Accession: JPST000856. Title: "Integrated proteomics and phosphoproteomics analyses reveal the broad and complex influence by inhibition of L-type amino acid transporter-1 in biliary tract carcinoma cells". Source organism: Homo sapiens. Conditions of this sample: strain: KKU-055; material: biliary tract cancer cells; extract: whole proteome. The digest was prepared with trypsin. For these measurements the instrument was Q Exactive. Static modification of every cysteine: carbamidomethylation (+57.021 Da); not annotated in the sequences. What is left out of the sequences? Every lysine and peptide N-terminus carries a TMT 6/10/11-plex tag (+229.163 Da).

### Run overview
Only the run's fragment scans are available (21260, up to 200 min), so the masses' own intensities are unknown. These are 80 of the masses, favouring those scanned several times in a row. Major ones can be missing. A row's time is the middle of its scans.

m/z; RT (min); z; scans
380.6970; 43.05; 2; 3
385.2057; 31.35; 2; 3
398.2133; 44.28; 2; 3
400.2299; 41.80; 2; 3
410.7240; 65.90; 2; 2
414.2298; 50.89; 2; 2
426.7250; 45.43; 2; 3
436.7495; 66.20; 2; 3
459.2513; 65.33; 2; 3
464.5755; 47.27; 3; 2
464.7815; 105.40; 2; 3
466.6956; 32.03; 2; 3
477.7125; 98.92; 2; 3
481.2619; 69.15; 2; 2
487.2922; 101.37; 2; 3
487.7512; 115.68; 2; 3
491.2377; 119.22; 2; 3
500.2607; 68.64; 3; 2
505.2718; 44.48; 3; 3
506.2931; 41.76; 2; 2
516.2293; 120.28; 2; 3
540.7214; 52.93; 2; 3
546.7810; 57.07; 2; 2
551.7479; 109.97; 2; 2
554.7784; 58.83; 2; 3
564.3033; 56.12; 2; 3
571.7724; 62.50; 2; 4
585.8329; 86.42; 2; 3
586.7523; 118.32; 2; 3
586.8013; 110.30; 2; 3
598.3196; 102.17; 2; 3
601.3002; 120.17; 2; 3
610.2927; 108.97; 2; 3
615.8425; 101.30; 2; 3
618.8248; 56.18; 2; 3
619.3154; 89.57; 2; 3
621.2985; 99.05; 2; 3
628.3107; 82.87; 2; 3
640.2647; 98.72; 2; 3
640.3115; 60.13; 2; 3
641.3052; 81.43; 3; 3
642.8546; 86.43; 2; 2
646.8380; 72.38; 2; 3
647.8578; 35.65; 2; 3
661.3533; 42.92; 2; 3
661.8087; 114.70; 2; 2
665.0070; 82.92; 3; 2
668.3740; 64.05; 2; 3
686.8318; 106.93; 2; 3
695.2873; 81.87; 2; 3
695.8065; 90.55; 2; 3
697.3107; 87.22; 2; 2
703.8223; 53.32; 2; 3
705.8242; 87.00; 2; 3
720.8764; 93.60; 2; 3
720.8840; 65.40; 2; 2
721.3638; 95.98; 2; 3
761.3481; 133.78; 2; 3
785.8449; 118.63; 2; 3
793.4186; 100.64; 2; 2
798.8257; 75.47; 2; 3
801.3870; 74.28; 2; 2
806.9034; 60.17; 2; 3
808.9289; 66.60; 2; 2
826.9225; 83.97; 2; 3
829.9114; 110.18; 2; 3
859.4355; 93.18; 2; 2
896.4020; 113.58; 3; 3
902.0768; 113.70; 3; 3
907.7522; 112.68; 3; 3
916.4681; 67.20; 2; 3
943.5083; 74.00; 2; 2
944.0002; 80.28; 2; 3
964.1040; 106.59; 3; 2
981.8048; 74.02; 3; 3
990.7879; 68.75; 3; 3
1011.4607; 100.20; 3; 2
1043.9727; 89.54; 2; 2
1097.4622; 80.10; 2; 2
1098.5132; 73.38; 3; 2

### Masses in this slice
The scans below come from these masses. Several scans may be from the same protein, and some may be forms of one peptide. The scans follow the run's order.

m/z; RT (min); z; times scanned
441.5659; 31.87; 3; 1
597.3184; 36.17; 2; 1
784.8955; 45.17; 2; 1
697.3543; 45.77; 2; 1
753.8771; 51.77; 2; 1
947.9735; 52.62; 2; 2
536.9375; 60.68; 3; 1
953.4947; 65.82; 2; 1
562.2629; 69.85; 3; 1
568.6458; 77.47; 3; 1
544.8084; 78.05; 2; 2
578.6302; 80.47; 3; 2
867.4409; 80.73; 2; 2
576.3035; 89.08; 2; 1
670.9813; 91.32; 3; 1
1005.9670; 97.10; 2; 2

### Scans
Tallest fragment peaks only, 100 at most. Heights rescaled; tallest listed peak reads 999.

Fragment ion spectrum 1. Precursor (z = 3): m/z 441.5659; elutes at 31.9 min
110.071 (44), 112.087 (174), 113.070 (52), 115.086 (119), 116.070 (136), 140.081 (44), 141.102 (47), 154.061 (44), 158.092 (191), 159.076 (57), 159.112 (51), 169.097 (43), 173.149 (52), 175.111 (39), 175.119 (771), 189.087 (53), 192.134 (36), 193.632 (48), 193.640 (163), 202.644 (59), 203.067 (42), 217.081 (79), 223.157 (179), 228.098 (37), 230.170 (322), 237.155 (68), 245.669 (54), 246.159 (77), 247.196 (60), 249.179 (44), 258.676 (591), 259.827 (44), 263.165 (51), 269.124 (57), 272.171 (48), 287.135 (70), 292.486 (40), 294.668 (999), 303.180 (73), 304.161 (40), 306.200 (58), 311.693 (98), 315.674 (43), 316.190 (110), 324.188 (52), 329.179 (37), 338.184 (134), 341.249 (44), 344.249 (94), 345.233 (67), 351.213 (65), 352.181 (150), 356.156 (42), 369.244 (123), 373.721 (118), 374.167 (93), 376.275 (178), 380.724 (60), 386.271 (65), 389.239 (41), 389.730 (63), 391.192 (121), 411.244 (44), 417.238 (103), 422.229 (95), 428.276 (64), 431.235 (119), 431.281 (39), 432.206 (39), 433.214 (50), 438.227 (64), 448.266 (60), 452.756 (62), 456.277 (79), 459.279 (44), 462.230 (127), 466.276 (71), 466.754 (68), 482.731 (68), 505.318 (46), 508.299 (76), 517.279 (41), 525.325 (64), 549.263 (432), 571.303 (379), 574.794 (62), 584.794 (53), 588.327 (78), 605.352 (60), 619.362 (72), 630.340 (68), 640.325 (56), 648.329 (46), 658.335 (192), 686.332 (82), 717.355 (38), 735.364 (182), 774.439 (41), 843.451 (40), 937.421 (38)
Candidates:
  RSDSVSASER (0.99)
Protein: 17S U2 SnRNP complex component HTATSF1 (HTATSF1, O43719)
Peak identities:
112.087,immonium R-NH3
158.092,y1-NH3
159.076,SA internal
175.119,y1
189.087,SE-CO internal
193.640,b1++
203.067,SD internal
217.081,SE internal
230.170,cleaved tag
237.155,b2++
287.135,y2-NH3
294.668,b3++
304.161,y2
329.179,b4-H2O++
338.184,b4++
374.167,y3-NH3
386.271,b1
391.192,y3
422.229,b6-H2O++
431.235,b6++
456.277,b2-NH3
462.230,y4
466.754,b7++
549.263,y5
571.303,b3-NH3
574.794,b9++
588.327,b3
648.329,y6
658.335,b4-NH3
717.355,y7-H2O
735.364,y7
843.451,b6-H2O
937.421,y9

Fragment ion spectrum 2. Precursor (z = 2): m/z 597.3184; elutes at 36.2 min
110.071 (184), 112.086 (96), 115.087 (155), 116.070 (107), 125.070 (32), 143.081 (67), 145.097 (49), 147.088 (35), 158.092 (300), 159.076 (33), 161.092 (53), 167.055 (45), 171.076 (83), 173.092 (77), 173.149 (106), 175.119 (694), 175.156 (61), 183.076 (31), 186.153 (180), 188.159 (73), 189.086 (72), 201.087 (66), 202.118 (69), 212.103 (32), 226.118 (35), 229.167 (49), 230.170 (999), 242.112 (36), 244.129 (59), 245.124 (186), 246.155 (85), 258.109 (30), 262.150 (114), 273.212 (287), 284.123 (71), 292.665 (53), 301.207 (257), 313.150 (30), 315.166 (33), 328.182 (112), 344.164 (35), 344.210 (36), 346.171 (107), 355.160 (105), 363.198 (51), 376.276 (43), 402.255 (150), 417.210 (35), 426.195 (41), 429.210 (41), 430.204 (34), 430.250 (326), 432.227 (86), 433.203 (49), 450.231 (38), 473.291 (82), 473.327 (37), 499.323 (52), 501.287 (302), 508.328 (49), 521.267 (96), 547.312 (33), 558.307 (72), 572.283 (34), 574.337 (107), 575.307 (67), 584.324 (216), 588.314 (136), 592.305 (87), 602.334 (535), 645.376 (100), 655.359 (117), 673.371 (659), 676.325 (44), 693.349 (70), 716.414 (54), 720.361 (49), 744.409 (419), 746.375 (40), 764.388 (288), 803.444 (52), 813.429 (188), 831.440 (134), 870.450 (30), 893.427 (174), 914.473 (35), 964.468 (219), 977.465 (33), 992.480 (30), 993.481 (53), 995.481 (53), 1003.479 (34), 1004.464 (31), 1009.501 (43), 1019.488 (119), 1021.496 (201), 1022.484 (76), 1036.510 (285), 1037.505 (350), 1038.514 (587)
Candidates:
  AEATAASTSR (0.99)
Protein: Synaptosomal-associated protein 29 (SNAP29, O95721)
Peak identities:
112.086,immonium R-NH3
115.087,AA-CO internal
143.081,AA internal
145.097,AT-CO internal
158.092,y1-NH3
159.076,AS internal
161.092,ST-CO internal
171.076,ST-H2O internal
173.092,AT internal
175.119,y1
183.076,EA-H2O internal
189.086,ST internal
201.087,EA internal
226.118,ATA-H2O internal
230.170,cleaved tag
244.129,ATA internal
245.124,y2-NH3
262.150,y2
273.212,a1
301.207,b1
315.166,ATAA internal
346.171,y3-NH3
363.198,y3
402.255,a2
430.250,b2
433.203,y4-NH3
450.231,y4
473.291,a3
501.287,b3
521.267,y5
574.337,a4
584.324,b4-H2O
588.314,p-H2O++
592.305,y6
602.334,b4
645.376,a5
655.359,b5-H2O
673.371,b5
676.325,y7-NH3
693.349,y7
716.414,a6
744.409,b6
746.375,y8-H2O
764.388,y8
803.444,a7
813.429,b7-H2O
831.440,b7
893.427,y9
914.473,b8-H2O

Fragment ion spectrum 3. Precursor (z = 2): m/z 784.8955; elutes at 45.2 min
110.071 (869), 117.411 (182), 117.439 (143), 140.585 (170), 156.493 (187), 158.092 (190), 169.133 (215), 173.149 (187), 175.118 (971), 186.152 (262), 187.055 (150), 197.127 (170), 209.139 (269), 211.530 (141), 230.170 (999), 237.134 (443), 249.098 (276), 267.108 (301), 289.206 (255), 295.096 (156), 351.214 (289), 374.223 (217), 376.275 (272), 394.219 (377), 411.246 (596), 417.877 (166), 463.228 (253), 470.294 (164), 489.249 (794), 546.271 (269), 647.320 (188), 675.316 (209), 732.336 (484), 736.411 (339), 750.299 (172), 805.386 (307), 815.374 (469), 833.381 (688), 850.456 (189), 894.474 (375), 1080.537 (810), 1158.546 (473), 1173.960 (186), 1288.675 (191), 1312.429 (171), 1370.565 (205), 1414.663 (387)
Candidates:
  SGDGEGTPVEHVR (0.99)
Protein: Cytoplasmic FMR1-interacting protein 1 (CYFIP1, Q7L576)
Peak identities:
110.071,immonium H
158.092,y1-NH3
169.133,PV-CO internal
175.118,y1
197.127,PV internal
209.139,HV-CO internal
230.170,cleaved tag
237.134,HV internal
249.098,EH-H2O internal
267.108,EH internal
289.206,a1
374.223,b2
394.219,y3-NH3
411.246,y3
463.228,PVEH internal
489.249,b3
546.271,b4
647.320,a5
675.316,b5
732.336,b6
736.411,y6
805.386,a7
815.374,b7-H2O
833.381,b7
894.474,y8
1080.537,y10
1158.546,b10

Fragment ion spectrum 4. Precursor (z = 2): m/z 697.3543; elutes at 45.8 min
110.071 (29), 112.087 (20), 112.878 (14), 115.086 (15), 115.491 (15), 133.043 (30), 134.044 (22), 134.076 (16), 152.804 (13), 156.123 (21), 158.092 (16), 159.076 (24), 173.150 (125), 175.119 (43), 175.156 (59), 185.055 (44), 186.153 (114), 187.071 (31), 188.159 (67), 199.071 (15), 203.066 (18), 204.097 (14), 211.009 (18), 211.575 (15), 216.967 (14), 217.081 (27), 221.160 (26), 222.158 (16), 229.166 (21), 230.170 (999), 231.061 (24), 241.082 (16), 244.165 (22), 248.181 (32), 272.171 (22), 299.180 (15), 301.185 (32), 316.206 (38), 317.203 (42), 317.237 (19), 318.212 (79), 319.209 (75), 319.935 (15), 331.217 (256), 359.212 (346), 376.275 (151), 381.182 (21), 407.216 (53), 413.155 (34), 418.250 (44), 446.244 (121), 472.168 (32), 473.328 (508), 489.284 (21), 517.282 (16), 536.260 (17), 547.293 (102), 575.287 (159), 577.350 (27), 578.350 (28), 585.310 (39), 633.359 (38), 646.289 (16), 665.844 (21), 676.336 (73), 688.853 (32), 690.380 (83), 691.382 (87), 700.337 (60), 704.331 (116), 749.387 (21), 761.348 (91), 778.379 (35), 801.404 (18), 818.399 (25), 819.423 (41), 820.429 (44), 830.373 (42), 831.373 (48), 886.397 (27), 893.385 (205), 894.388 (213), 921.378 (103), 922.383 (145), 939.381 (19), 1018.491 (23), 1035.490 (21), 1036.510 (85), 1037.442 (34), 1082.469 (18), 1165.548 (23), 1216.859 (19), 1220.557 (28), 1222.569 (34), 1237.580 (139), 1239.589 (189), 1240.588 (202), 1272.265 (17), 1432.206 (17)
Candidates:
  ESEEGCPK (0.99)
Protein: 17S U2 SnRNP complex component HTATSF1 (HTATSF1, O43719)
Peak identities:
133.043,immonium C(cam)
230.170,cleaved tag
331.217,a1
359.212,b1
376.275,y1
418.250,a2
446.244,b2
473.328,y2
547.293,a3
575.287,b3
633.359,y3
676.336,a4
690.380,y4
704.331,b4
761.348,b5
801.404,y5-H2O
819.423,y5
893.385,a6
894.388,a6 isotope
921.378,b6
1035.490,y7

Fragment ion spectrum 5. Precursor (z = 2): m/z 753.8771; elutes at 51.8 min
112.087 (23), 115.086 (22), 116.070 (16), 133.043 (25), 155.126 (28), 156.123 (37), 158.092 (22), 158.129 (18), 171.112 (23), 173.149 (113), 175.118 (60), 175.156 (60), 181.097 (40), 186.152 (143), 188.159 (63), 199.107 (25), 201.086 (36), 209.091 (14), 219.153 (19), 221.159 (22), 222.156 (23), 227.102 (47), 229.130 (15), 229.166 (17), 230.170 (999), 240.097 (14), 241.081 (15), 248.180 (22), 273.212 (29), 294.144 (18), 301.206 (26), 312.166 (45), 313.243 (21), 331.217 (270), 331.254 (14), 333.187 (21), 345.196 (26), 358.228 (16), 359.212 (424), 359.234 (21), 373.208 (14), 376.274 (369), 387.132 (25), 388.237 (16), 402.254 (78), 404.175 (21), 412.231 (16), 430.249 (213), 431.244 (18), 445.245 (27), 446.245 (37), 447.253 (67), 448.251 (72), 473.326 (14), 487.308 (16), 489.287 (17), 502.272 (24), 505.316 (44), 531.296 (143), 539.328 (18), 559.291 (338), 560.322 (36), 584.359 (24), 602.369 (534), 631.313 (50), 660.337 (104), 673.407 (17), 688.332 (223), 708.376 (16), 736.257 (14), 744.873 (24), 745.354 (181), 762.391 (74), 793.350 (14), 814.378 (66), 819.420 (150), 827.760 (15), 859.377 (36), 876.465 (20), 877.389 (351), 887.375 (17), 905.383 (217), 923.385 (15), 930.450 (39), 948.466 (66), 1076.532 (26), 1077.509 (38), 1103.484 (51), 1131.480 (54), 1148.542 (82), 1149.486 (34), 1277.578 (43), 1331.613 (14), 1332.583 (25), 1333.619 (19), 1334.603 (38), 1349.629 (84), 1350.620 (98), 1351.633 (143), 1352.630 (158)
Candidates:
  EAEEGCPEK (0.99)
Protein: 17S U2 SnRNP complex component HTATSF1 (HTATSF1, O43719)
Peak identities:
133.043,immonium C(cam)
199.107,PE-CO internal
201.086,AE internal
209.091,PE-H2O internal
227.102,PE internal
230.170,cleaved tag
331.217,a1
359.212,b1
376.274,y1
387.132,CPE internal
402.254,a2
430.249,b2
487.308,y2-H2O
505.316,y2
531.296,a3
559.291,b3
584.359,y3-H2O
602.369,y3
660.337,a4
688.332,b4
744.873,p-H2O++
745.354,b5
819.420,y5
877.389,a6
887.375,b6-H2O
905.383,b6
930.450,y6-H2O
948.466,y6
1077.509,y7
1103.484,a8
1131.480,b8
1148.542,y8

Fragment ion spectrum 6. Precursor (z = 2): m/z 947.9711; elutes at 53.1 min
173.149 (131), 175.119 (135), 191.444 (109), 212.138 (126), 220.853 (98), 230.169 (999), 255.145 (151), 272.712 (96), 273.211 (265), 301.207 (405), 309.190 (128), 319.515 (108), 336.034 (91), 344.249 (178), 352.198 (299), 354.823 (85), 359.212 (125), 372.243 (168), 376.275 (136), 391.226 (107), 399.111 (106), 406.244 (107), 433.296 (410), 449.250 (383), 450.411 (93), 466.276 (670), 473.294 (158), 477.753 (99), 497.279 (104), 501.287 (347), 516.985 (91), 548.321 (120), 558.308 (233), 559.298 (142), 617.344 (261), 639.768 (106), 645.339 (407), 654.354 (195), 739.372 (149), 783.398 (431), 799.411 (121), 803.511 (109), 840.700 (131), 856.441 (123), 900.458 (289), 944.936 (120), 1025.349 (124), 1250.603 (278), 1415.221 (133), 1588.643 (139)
Candidates:
  AAEGSPGTPDESTPPPR (0.99)
Protein: LRP chaperone MESD (MESD, Q14696)
Peak identities:
175.119,y1
230.169,cleaved tag
255.145,y2-NH3
273.211,a1
301.207,b1
344.249,a2
352.198,y3-NH3
372.243,b2
449.250,y4-NH3
466.276,y4
473.294,a3
501.287,b3
558.308,b4
617.344,a5
645.339,b5
654.354,y6
783.398,y7
799.411,b7
900.458,b8
1250.603,y12

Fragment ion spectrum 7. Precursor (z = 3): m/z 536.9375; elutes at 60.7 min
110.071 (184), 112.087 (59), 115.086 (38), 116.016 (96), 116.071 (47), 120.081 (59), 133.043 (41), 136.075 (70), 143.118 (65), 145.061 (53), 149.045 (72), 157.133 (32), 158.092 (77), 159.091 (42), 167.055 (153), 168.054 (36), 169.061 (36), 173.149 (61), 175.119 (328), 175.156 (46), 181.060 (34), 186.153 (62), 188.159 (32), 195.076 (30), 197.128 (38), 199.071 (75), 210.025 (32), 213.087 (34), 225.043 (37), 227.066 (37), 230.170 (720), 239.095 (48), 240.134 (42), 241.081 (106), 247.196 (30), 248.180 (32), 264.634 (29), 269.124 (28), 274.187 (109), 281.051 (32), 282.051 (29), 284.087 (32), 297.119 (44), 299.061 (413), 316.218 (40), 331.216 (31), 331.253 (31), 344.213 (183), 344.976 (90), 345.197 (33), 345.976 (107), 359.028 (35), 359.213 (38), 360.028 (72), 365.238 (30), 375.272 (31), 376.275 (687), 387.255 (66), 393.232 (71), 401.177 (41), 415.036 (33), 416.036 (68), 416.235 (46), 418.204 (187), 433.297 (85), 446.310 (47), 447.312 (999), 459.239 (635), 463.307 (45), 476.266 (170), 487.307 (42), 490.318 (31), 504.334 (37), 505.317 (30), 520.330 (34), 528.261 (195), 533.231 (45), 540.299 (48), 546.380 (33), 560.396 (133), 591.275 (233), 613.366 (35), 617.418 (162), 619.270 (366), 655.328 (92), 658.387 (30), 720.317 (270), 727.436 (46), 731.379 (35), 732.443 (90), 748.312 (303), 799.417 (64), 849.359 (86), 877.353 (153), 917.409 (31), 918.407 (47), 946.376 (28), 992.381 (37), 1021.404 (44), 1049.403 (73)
Candidates:
  NDCEEN[Deamidated]GLAK (0.99)
Protein: 17S U2 SnRNP complex component HTATSF1 (HTATSF1, O43719)
Peak identities:
133.043,immonium C(cam)
230.170,cleaved tag
316.218,a1
344.213,b1
376.275,y1
447.312,y2
459.239,b2
560.396,y3
591.275,a3
617.418,y4
619.270,b3
720.317,a4
732.443,y5
748.312,b4
849.359,a5
877.353,b5
992.381,b6
1021.404,a7
1049.403,b7

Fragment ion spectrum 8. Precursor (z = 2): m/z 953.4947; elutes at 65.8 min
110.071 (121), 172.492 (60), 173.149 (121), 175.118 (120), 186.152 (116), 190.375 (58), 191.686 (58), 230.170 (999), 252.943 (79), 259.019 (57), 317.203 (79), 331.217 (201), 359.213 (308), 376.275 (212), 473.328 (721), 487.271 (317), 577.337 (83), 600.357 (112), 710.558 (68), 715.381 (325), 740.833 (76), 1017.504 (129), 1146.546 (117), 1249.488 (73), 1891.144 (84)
Candidates:
  EQLDTSNESAEPK (0.99)
Protein: Tripartite motif-containing protein 44 (TRIM44, Q96DX7)
Peak identities:
230.170,cleaved tag
331.217,a1
359.213,b1
376.275,y1
473.328,y2
487.271,b2
600.357,b3
715.381,b4
1017.504,b7
1146.546,b8

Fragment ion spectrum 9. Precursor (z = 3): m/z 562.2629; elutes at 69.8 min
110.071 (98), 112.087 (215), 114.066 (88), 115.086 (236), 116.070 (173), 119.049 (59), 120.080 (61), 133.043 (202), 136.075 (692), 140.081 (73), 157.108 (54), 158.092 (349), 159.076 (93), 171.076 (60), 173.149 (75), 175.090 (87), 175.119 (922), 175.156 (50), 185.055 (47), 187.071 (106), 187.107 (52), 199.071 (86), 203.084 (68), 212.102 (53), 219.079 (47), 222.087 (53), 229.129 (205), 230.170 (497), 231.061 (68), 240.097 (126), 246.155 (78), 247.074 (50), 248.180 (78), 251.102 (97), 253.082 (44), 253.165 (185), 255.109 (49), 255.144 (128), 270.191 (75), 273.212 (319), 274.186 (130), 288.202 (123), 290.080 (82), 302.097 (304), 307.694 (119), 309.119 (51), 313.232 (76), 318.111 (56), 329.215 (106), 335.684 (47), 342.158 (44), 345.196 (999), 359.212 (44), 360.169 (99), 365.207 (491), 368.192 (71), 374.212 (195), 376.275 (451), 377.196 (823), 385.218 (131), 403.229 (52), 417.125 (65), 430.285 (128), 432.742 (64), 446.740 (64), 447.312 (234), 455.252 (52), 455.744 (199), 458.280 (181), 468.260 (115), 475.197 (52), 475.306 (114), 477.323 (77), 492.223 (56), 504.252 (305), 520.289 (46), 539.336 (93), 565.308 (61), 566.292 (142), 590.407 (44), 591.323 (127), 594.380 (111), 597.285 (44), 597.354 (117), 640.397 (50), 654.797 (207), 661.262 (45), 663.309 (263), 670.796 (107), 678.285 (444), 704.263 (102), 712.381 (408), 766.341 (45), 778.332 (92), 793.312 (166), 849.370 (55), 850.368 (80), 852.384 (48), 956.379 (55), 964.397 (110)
Candidates:
  DIRDYN[Deamidated]DADMAR (0.99)
Protein: LRP chaperone MESD (MESD, Q14696)
Peak identities:
112.087,immonium R-NH3
136.075,immonium Y
157.108,y1-H2O
158.092,y1-NH3
159.076,DA-CO internal
175.090,MA-CO internal
175.119,y1
187.071,DA internal
203.084,MA internal
219.079,DM-CO internal
229.129,y2-NH3
230.170,cleaved tag
231.061,N[Deamidated]D internal
246.155,y2
247.074,DM internal
270.191,IR internal
302.097,N[Deamidated]DA internal
307.694,b3++
318.111,ADM internal
345.196,b1
360.169,y3-NH3
365.207,b4++
377.196,y3
385.218,IRD internal
417.125,N[Deamidated]DAD internal
430.285,a2
446.740,b5++
458.280,b2
475.197,y4-NH3
492.223,y4
504.252,b6++
597.285,b8++
597.354,b3-NH3
654.797,b9++
661.262,y6-NH3
670.796,y11++
678.285,y6
712.381,b4-NH3
793.312,y7
956.379,y8

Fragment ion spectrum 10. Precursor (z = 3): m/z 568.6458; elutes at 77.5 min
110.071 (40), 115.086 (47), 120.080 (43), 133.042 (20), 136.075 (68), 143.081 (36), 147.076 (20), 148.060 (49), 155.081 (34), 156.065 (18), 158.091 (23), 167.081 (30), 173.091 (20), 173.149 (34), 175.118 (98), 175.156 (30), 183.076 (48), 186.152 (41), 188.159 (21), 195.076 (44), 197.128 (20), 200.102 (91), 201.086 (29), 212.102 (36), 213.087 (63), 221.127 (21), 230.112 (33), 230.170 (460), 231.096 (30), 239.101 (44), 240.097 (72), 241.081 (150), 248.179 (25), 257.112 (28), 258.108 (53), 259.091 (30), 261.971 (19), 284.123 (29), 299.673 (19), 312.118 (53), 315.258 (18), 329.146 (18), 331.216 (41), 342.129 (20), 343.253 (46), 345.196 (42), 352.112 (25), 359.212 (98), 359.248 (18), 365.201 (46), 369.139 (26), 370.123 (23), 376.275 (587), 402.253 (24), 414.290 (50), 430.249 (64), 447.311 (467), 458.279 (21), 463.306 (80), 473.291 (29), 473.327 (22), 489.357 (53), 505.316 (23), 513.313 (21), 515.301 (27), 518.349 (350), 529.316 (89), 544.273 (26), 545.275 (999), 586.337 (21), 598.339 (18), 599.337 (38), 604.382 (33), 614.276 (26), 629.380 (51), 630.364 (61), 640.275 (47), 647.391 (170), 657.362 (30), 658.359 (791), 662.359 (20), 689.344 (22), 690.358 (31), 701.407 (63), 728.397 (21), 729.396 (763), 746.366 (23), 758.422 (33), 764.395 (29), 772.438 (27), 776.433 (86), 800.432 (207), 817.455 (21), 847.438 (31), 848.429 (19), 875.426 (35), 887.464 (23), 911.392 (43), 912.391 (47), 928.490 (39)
Candidates:
  EADLAAQEEAAK (0.99)
Protein: Large ribosomal subunit protein uL11m (MRPL11, Q9Y3B7)
Peak identities:
115.086,AA-CO internal
143.081,AA internal
173.091,EA-CO internal
183.076,EA-H2O internal
200.102,AQ internal
201.086,EA internal
230.112,QE-CO internal
230.170,cleaved tag
231.096,EE-CO internal
240.097,QE-H2O internal
241.081,EE-H2O internal
258.108,QE internal
259.091,EE internal
329.146,AQE internal
331.216,a1
359.212,b1
359.248,y1-NH3
376.275,y1
402.253,a2
430.249,b2
447.311,y2
518.349,y3
545.275,b3
629.380,y4-H2O
630.364,y4-NH3
647.391,y4
658.359,b4
729.396,b5
758.422,y5-H2O
772.438,a6
776.433,y5
800.432,b6
887.464,y6-NH3
928.490,b7

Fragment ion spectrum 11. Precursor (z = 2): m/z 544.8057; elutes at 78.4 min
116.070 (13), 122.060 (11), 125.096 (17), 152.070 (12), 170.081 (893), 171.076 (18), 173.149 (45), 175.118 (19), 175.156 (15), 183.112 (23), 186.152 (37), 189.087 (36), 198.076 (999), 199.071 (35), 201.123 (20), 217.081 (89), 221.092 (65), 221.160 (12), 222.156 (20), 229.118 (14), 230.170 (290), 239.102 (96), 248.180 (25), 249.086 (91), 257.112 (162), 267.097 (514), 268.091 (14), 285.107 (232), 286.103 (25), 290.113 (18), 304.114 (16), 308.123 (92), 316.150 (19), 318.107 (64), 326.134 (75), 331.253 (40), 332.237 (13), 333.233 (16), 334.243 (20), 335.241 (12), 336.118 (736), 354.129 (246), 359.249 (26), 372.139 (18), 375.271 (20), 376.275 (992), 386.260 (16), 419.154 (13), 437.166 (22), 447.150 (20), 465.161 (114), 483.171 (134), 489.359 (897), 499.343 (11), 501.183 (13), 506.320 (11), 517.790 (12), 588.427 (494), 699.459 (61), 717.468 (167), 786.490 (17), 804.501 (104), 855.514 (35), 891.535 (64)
Candidates: no peptide assigned

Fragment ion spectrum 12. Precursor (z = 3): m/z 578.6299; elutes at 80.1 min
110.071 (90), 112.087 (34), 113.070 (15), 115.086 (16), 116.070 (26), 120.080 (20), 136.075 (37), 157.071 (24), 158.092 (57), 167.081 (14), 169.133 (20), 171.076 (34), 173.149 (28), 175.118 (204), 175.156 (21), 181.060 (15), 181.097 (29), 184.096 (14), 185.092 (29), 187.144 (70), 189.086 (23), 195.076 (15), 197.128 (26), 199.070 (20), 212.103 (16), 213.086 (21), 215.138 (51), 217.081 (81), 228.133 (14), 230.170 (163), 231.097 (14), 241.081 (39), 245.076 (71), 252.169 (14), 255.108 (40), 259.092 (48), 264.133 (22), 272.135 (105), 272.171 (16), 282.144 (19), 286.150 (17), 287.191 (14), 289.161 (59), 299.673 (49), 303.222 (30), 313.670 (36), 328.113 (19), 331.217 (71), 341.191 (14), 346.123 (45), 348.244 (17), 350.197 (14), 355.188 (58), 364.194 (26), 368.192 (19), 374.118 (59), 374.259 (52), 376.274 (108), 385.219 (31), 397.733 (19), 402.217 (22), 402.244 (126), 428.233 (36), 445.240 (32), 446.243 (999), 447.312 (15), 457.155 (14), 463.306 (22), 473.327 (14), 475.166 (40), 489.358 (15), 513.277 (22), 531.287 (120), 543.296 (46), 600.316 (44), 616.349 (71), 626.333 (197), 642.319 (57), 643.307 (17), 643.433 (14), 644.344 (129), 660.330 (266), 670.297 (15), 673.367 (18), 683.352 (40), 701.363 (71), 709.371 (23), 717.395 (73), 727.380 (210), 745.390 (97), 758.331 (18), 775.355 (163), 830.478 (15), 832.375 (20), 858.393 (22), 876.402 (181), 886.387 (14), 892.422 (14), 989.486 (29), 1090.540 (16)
Candidates:
  TDPTTLTDEEINR (0.99)
Protein: C-1-tetrahydrofolate synthase, cytoplasmic (MTHFD1, P11586)
Peak identities:
112.087,immonium R-NH3
158.092,y1-NH3
175.118,y1
185.092,DP-CO internal
187.144,TL-CO internal
189.086,TD-CO internal
197.128,TL-H2O internal
199.070,TD-H2O internal
213.086,DP internal
215.138,TL internal
217.081,TD internal
228.133,IN internal
230.170,cleaved tag
231.097,EE-CO internal
241.081,EE-H2O internal
245.076,DE internal
259.092,EE internal
272.135,y2-NH3
289.161,y2
303.222,a1
328.113,TDE-H2O internal
331.217,b1
346.123,TDE internal
374.118,DEE internal
385.219,y3-NH3
402.244,y3
428.233,b2-H2O
446.243,b2
475.166,TDEE internal
513.277,y4-H2O
531.287,y4
543.296,b3
616.349,a4
626.333,b4-H2O
642.319,y5-H2O
643.307,y5-NH3
644.344,b4
660.330,y5
717.395,a5
727.380,b5-H2O
745.390,b5
758.331,y6-NH3
775.355,y6
858.393,y7-H2O
876.402,y7
989.486,y8
1090.540,y9

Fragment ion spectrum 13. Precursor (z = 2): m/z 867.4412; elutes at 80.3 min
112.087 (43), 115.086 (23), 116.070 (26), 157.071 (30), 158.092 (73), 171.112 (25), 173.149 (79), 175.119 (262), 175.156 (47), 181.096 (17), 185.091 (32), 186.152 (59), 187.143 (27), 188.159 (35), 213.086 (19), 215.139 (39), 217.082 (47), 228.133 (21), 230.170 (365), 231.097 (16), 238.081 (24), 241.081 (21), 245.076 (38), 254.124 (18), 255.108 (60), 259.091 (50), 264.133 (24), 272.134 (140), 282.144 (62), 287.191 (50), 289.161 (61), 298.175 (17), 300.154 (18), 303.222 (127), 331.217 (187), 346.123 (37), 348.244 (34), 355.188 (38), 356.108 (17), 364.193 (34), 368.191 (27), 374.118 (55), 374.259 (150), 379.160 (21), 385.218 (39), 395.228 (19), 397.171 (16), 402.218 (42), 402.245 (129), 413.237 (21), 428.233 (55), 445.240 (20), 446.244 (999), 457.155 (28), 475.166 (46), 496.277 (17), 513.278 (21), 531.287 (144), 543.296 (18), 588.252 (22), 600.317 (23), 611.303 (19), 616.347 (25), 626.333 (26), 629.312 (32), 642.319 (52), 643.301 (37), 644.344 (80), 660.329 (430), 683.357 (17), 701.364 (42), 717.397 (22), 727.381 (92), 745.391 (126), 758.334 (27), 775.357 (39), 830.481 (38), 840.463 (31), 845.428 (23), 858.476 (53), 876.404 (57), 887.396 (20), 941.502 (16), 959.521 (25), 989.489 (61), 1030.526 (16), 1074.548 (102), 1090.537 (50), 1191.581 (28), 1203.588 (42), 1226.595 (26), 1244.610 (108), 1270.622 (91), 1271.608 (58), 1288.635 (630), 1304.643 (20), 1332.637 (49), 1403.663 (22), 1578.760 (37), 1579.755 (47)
The same neutral mass as scan 12, at another charge and at about the same time. Shared peaks include scan 12's y2, y3, y4, y5, y6, y7, y8 and y9.
Candidates:
  TDPTTLTDEEINR (0.99)
Protein: C-1-tetrahydrofolate synthase, cytoplasmic (MTHFD1, P11586)
Peak identities:
112.087,immonium R-NH3
158.092,y1-NH3
175.119,y1
185.091,DP-CO internal
187.143,TL-CO internal
213.086,DP internal
215.139,TL internal
217.082,TD internal
228.133,IN internal
230.170,cleaved tag
231.097,EE-CO internal
241.081,EE-H2O internal
245.076,DE internal
259.091,EE internal
272.134,y2-NH3
282.144,PTT-H2O internal
289.161,y2
300.154,PTT internal
303.222,a1
331.217,b1
346.123,TDE internal
356.108,DEE-H2O internal
374.118,DEE internal
385.218,y3-NH3
402.245,y3
413.237,PTTL internal
428.233,b2-H2O
446.244,b2
475.166,TDEE internal
513.278,y4-H2O
531.287,y4
543.296,b3
616.347,a4
626.333,b4-H2O
629.312,PTTLTD internal
642.319,y5-H2O
643.301,y5-NH3
644.344,b4
660.329,y5
717.397,a5
727.381,b5-H2O
745.391,b5
758.334,y6-NH3
775.357,y6
830.481,a6
840.463,b6-H2O
858.476,b6
876.404,y7
959.521,b7
989.489,y8
1074.548,b8
1090.537,y9
1191.581,y10
1203.588,b9
1270.622,y11-H2O
1271.608,y11-NH3
1288.635,y11
1304.643,a10
1332.637,b10
1403.663,y12

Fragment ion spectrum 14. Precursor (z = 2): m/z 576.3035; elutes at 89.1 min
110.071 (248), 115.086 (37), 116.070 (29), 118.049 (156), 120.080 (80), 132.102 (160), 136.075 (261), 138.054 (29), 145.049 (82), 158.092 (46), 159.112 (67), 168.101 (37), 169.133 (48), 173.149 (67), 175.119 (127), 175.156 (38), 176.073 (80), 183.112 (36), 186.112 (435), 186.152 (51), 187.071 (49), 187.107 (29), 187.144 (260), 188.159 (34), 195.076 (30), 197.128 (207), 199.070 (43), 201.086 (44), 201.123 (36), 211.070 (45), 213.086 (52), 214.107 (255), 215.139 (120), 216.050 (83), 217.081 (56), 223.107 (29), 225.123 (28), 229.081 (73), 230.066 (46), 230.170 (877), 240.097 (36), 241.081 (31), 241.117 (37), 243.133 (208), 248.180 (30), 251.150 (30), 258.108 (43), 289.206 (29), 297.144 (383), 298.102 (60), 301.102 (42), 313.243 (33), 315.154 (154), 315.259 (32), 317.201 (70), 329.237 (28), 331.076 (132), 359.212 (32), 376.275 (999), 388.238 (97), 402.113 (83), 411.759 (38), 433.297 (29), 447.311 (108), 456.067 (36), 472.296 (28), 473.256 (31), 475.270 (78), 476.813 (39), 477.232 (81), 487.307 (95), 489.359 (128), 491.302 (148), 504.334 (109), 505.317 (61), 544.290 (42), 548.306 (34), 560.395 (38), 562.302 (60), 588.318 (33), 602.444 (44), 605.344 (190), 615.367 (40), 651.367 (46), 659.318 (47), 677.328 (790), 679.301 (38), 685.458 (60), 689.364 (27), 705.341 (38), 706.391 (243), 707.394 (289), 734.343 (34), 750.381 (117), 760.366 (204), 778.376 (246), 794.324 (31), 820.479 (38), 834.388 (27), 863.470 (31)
Candidates:
  SASSDTIEL (0.98)
Protein: Proline-rich transmembrane protein 3 (PRRT3, Q5FWE3)
Peak identities:
132.102,y1
230.170,cleaved tag
243.133,y2-H2O
289.206,a1
317.201,b1
388.238,b2
475.270,b3
544.290,b4-H2O
562.302,b4
659.318,b5-H2O
677.328,b5
750.381,a6
760.366,b6-H2O
778.376,b6

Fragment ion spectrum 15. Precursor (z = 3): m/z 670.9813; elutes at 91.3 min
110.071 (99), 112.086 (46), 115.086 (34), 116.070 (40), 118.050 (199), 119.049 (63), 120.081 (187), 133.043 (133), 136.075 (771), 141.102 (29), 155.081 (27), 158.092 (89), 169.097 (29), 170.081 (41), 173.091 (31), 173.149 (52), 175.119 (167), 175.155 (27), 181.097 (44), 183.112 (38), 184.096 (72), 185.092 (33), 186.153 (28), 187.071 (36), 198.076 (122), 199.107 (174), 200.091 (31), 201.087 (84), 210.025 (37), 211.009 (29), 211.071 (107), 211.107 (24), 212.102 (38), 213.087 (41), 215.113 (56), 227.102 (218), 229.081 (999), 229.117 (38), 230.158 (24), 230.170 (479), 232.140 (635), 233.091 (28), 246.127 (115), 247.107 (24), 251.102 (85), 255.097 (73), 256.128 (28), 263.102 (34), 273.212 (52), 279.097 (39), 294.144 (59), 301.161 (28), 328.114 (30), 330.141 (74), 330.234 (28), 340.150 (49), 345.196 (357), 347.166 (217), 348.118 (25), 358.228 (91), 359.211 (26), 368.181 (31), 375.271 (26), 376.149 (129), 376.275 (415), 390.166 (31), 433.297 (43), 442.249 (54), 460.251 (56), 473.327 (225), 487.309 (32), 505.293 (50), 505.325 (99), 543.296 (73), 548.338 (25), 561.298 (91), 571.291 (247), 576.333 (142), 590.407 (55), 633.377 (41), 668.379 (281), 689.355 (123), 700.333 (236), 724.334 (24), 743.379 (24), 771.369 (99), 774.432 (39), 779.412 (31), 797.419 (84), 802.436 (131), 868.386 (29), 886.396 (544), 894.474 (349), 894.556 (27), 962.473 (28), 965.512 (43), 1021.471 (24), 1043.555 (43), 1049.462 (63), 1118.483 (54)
Candidates:
  DPEEADYCIQTLDGR (0.99)
Protein: 17S U2 SnRNP complex component HTATSF1 (HTATSF1, O43719)
Peak identities:
112.086,immonium R-NH3
133.043,immonium C(cam)
136.075,immonium Y
158.092,y1-NH3
175.119,y1
215.113,y2-NH3
230.170,cleaved tag
232.140,y2
330.141,y3-NH3
345.196,b1
347.166,y3
442.249,b2
460.251,y4
543.296,a3
561.298,y5
571.291,b3
689.355,y6
700.333,b4
743.379,a5
771.369,b5
802.436,y7
868.386,b6-H2O
886.396,b6
962.473,y8
1021.471,a7
1049.462,b7

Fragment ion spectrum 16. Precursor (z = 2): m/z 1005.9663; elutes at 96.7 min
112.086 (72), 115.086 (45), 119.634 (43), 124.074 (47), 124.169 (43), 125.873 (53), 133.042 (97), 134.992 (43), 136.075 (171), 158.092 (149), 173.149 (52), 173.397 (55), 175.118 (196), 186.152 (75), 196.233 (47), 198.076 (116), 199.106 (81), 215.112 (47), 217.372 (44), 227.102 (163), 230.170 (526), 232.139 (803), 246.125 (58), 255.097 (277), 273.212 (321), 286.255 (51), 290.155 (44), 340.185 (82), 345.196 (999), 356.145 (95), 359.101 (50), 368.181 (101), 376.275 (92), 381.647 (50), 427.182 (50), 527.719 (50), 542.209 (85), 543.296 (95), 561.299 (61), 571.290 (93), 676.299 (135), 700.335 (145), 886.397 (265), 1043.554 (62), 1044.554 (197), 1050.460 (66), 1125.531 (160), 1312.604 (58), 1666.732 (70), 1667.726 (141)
The same neutral mass as scan 15, in a different charge state, but 5 min later. The peaks in common include scan 15's b1, b3, b4, b6, y1, y2 and y5.
Candidates:
  DPEEADYCIQTLDGR (0.99)
Protein: 17S U2 SnRNP complex component HTATSF1 (HTATSF1, O43719)
Peak identities:
112.086,immonium R-NH3
133.042,immonium C(cam)
136.075,immonium Y
158.092,y1-NH3
175.118,y1
199.106,PE-CO internal
215.112,y2-NH3
227.102,PE internal
230.170,cleaved tag
232.139,y2
345.196,b1
356.145,PEE internal
427.182,PEEA internal
542.209,PEEAD internal
543.296,a3
561.299,y5
571.290,b3
700.335,b4
886.397,b6
1125.531,y9
1666.732,y14

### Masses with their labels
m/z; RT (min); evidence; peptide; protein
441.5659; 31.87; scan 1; RSDSVSASER; HTATSF1
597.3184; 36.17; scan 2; AEATAASTSR; SNAP29
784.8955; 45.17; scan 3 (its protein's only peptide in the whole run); SGDGEGTPVEHVR; CYFIP1 (rests on one peptide)
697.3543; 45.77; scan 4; ESEEGCPK; HTATSF1
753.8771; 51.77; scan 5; EAEEGCPEK; HTATSF1
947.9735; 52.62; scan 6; AAEGSPGTPDESTPPPR; MESD
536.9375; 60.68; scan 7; NDCEEN[Deamidated]GLAK; HTATSF1
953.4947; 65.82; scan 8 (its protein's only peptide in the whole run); EQLDTSNESAEPK; TRIM44 (rests on one peptide)
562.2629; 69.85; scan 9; DIRDYN[Deamidated]DADMAR; MESD
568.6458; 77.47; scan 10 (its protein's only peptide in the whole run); EADLAAQEEAAK; MRPL11 (rests on one peptide)
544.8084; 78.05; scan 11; unlabelled; -
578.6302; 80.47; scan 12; TDPTTLTDEEINR; MTHFD1
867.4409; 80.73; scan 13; TDPTTLTDEEINR; MTHFD1
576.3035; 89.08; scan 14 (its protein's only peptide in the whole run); SASSDTIEL; PRRT3 (rests on one peptide)
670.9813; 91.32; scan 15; DPEEADYCIQTLDGR; HTATSF1
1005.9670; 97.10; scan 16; DPEEADYCIQTLDGR; HTATSF1

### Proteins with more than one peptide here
- Scans 1, 4, 5, 7, 15 and 16: 5 peptides of 17S U2 SnRNP complex component HTATSF1 (HTATSF1, O43719). These scans cover residues 321-335, 384-393, 457-473 and 510-519 of its 755 residues.
- Scans 6 and 9: 2 peptides of LRP chaperone MESD (MESD, Q14696). These scans cover residues 33-49 and 54-65 of its 234 residues.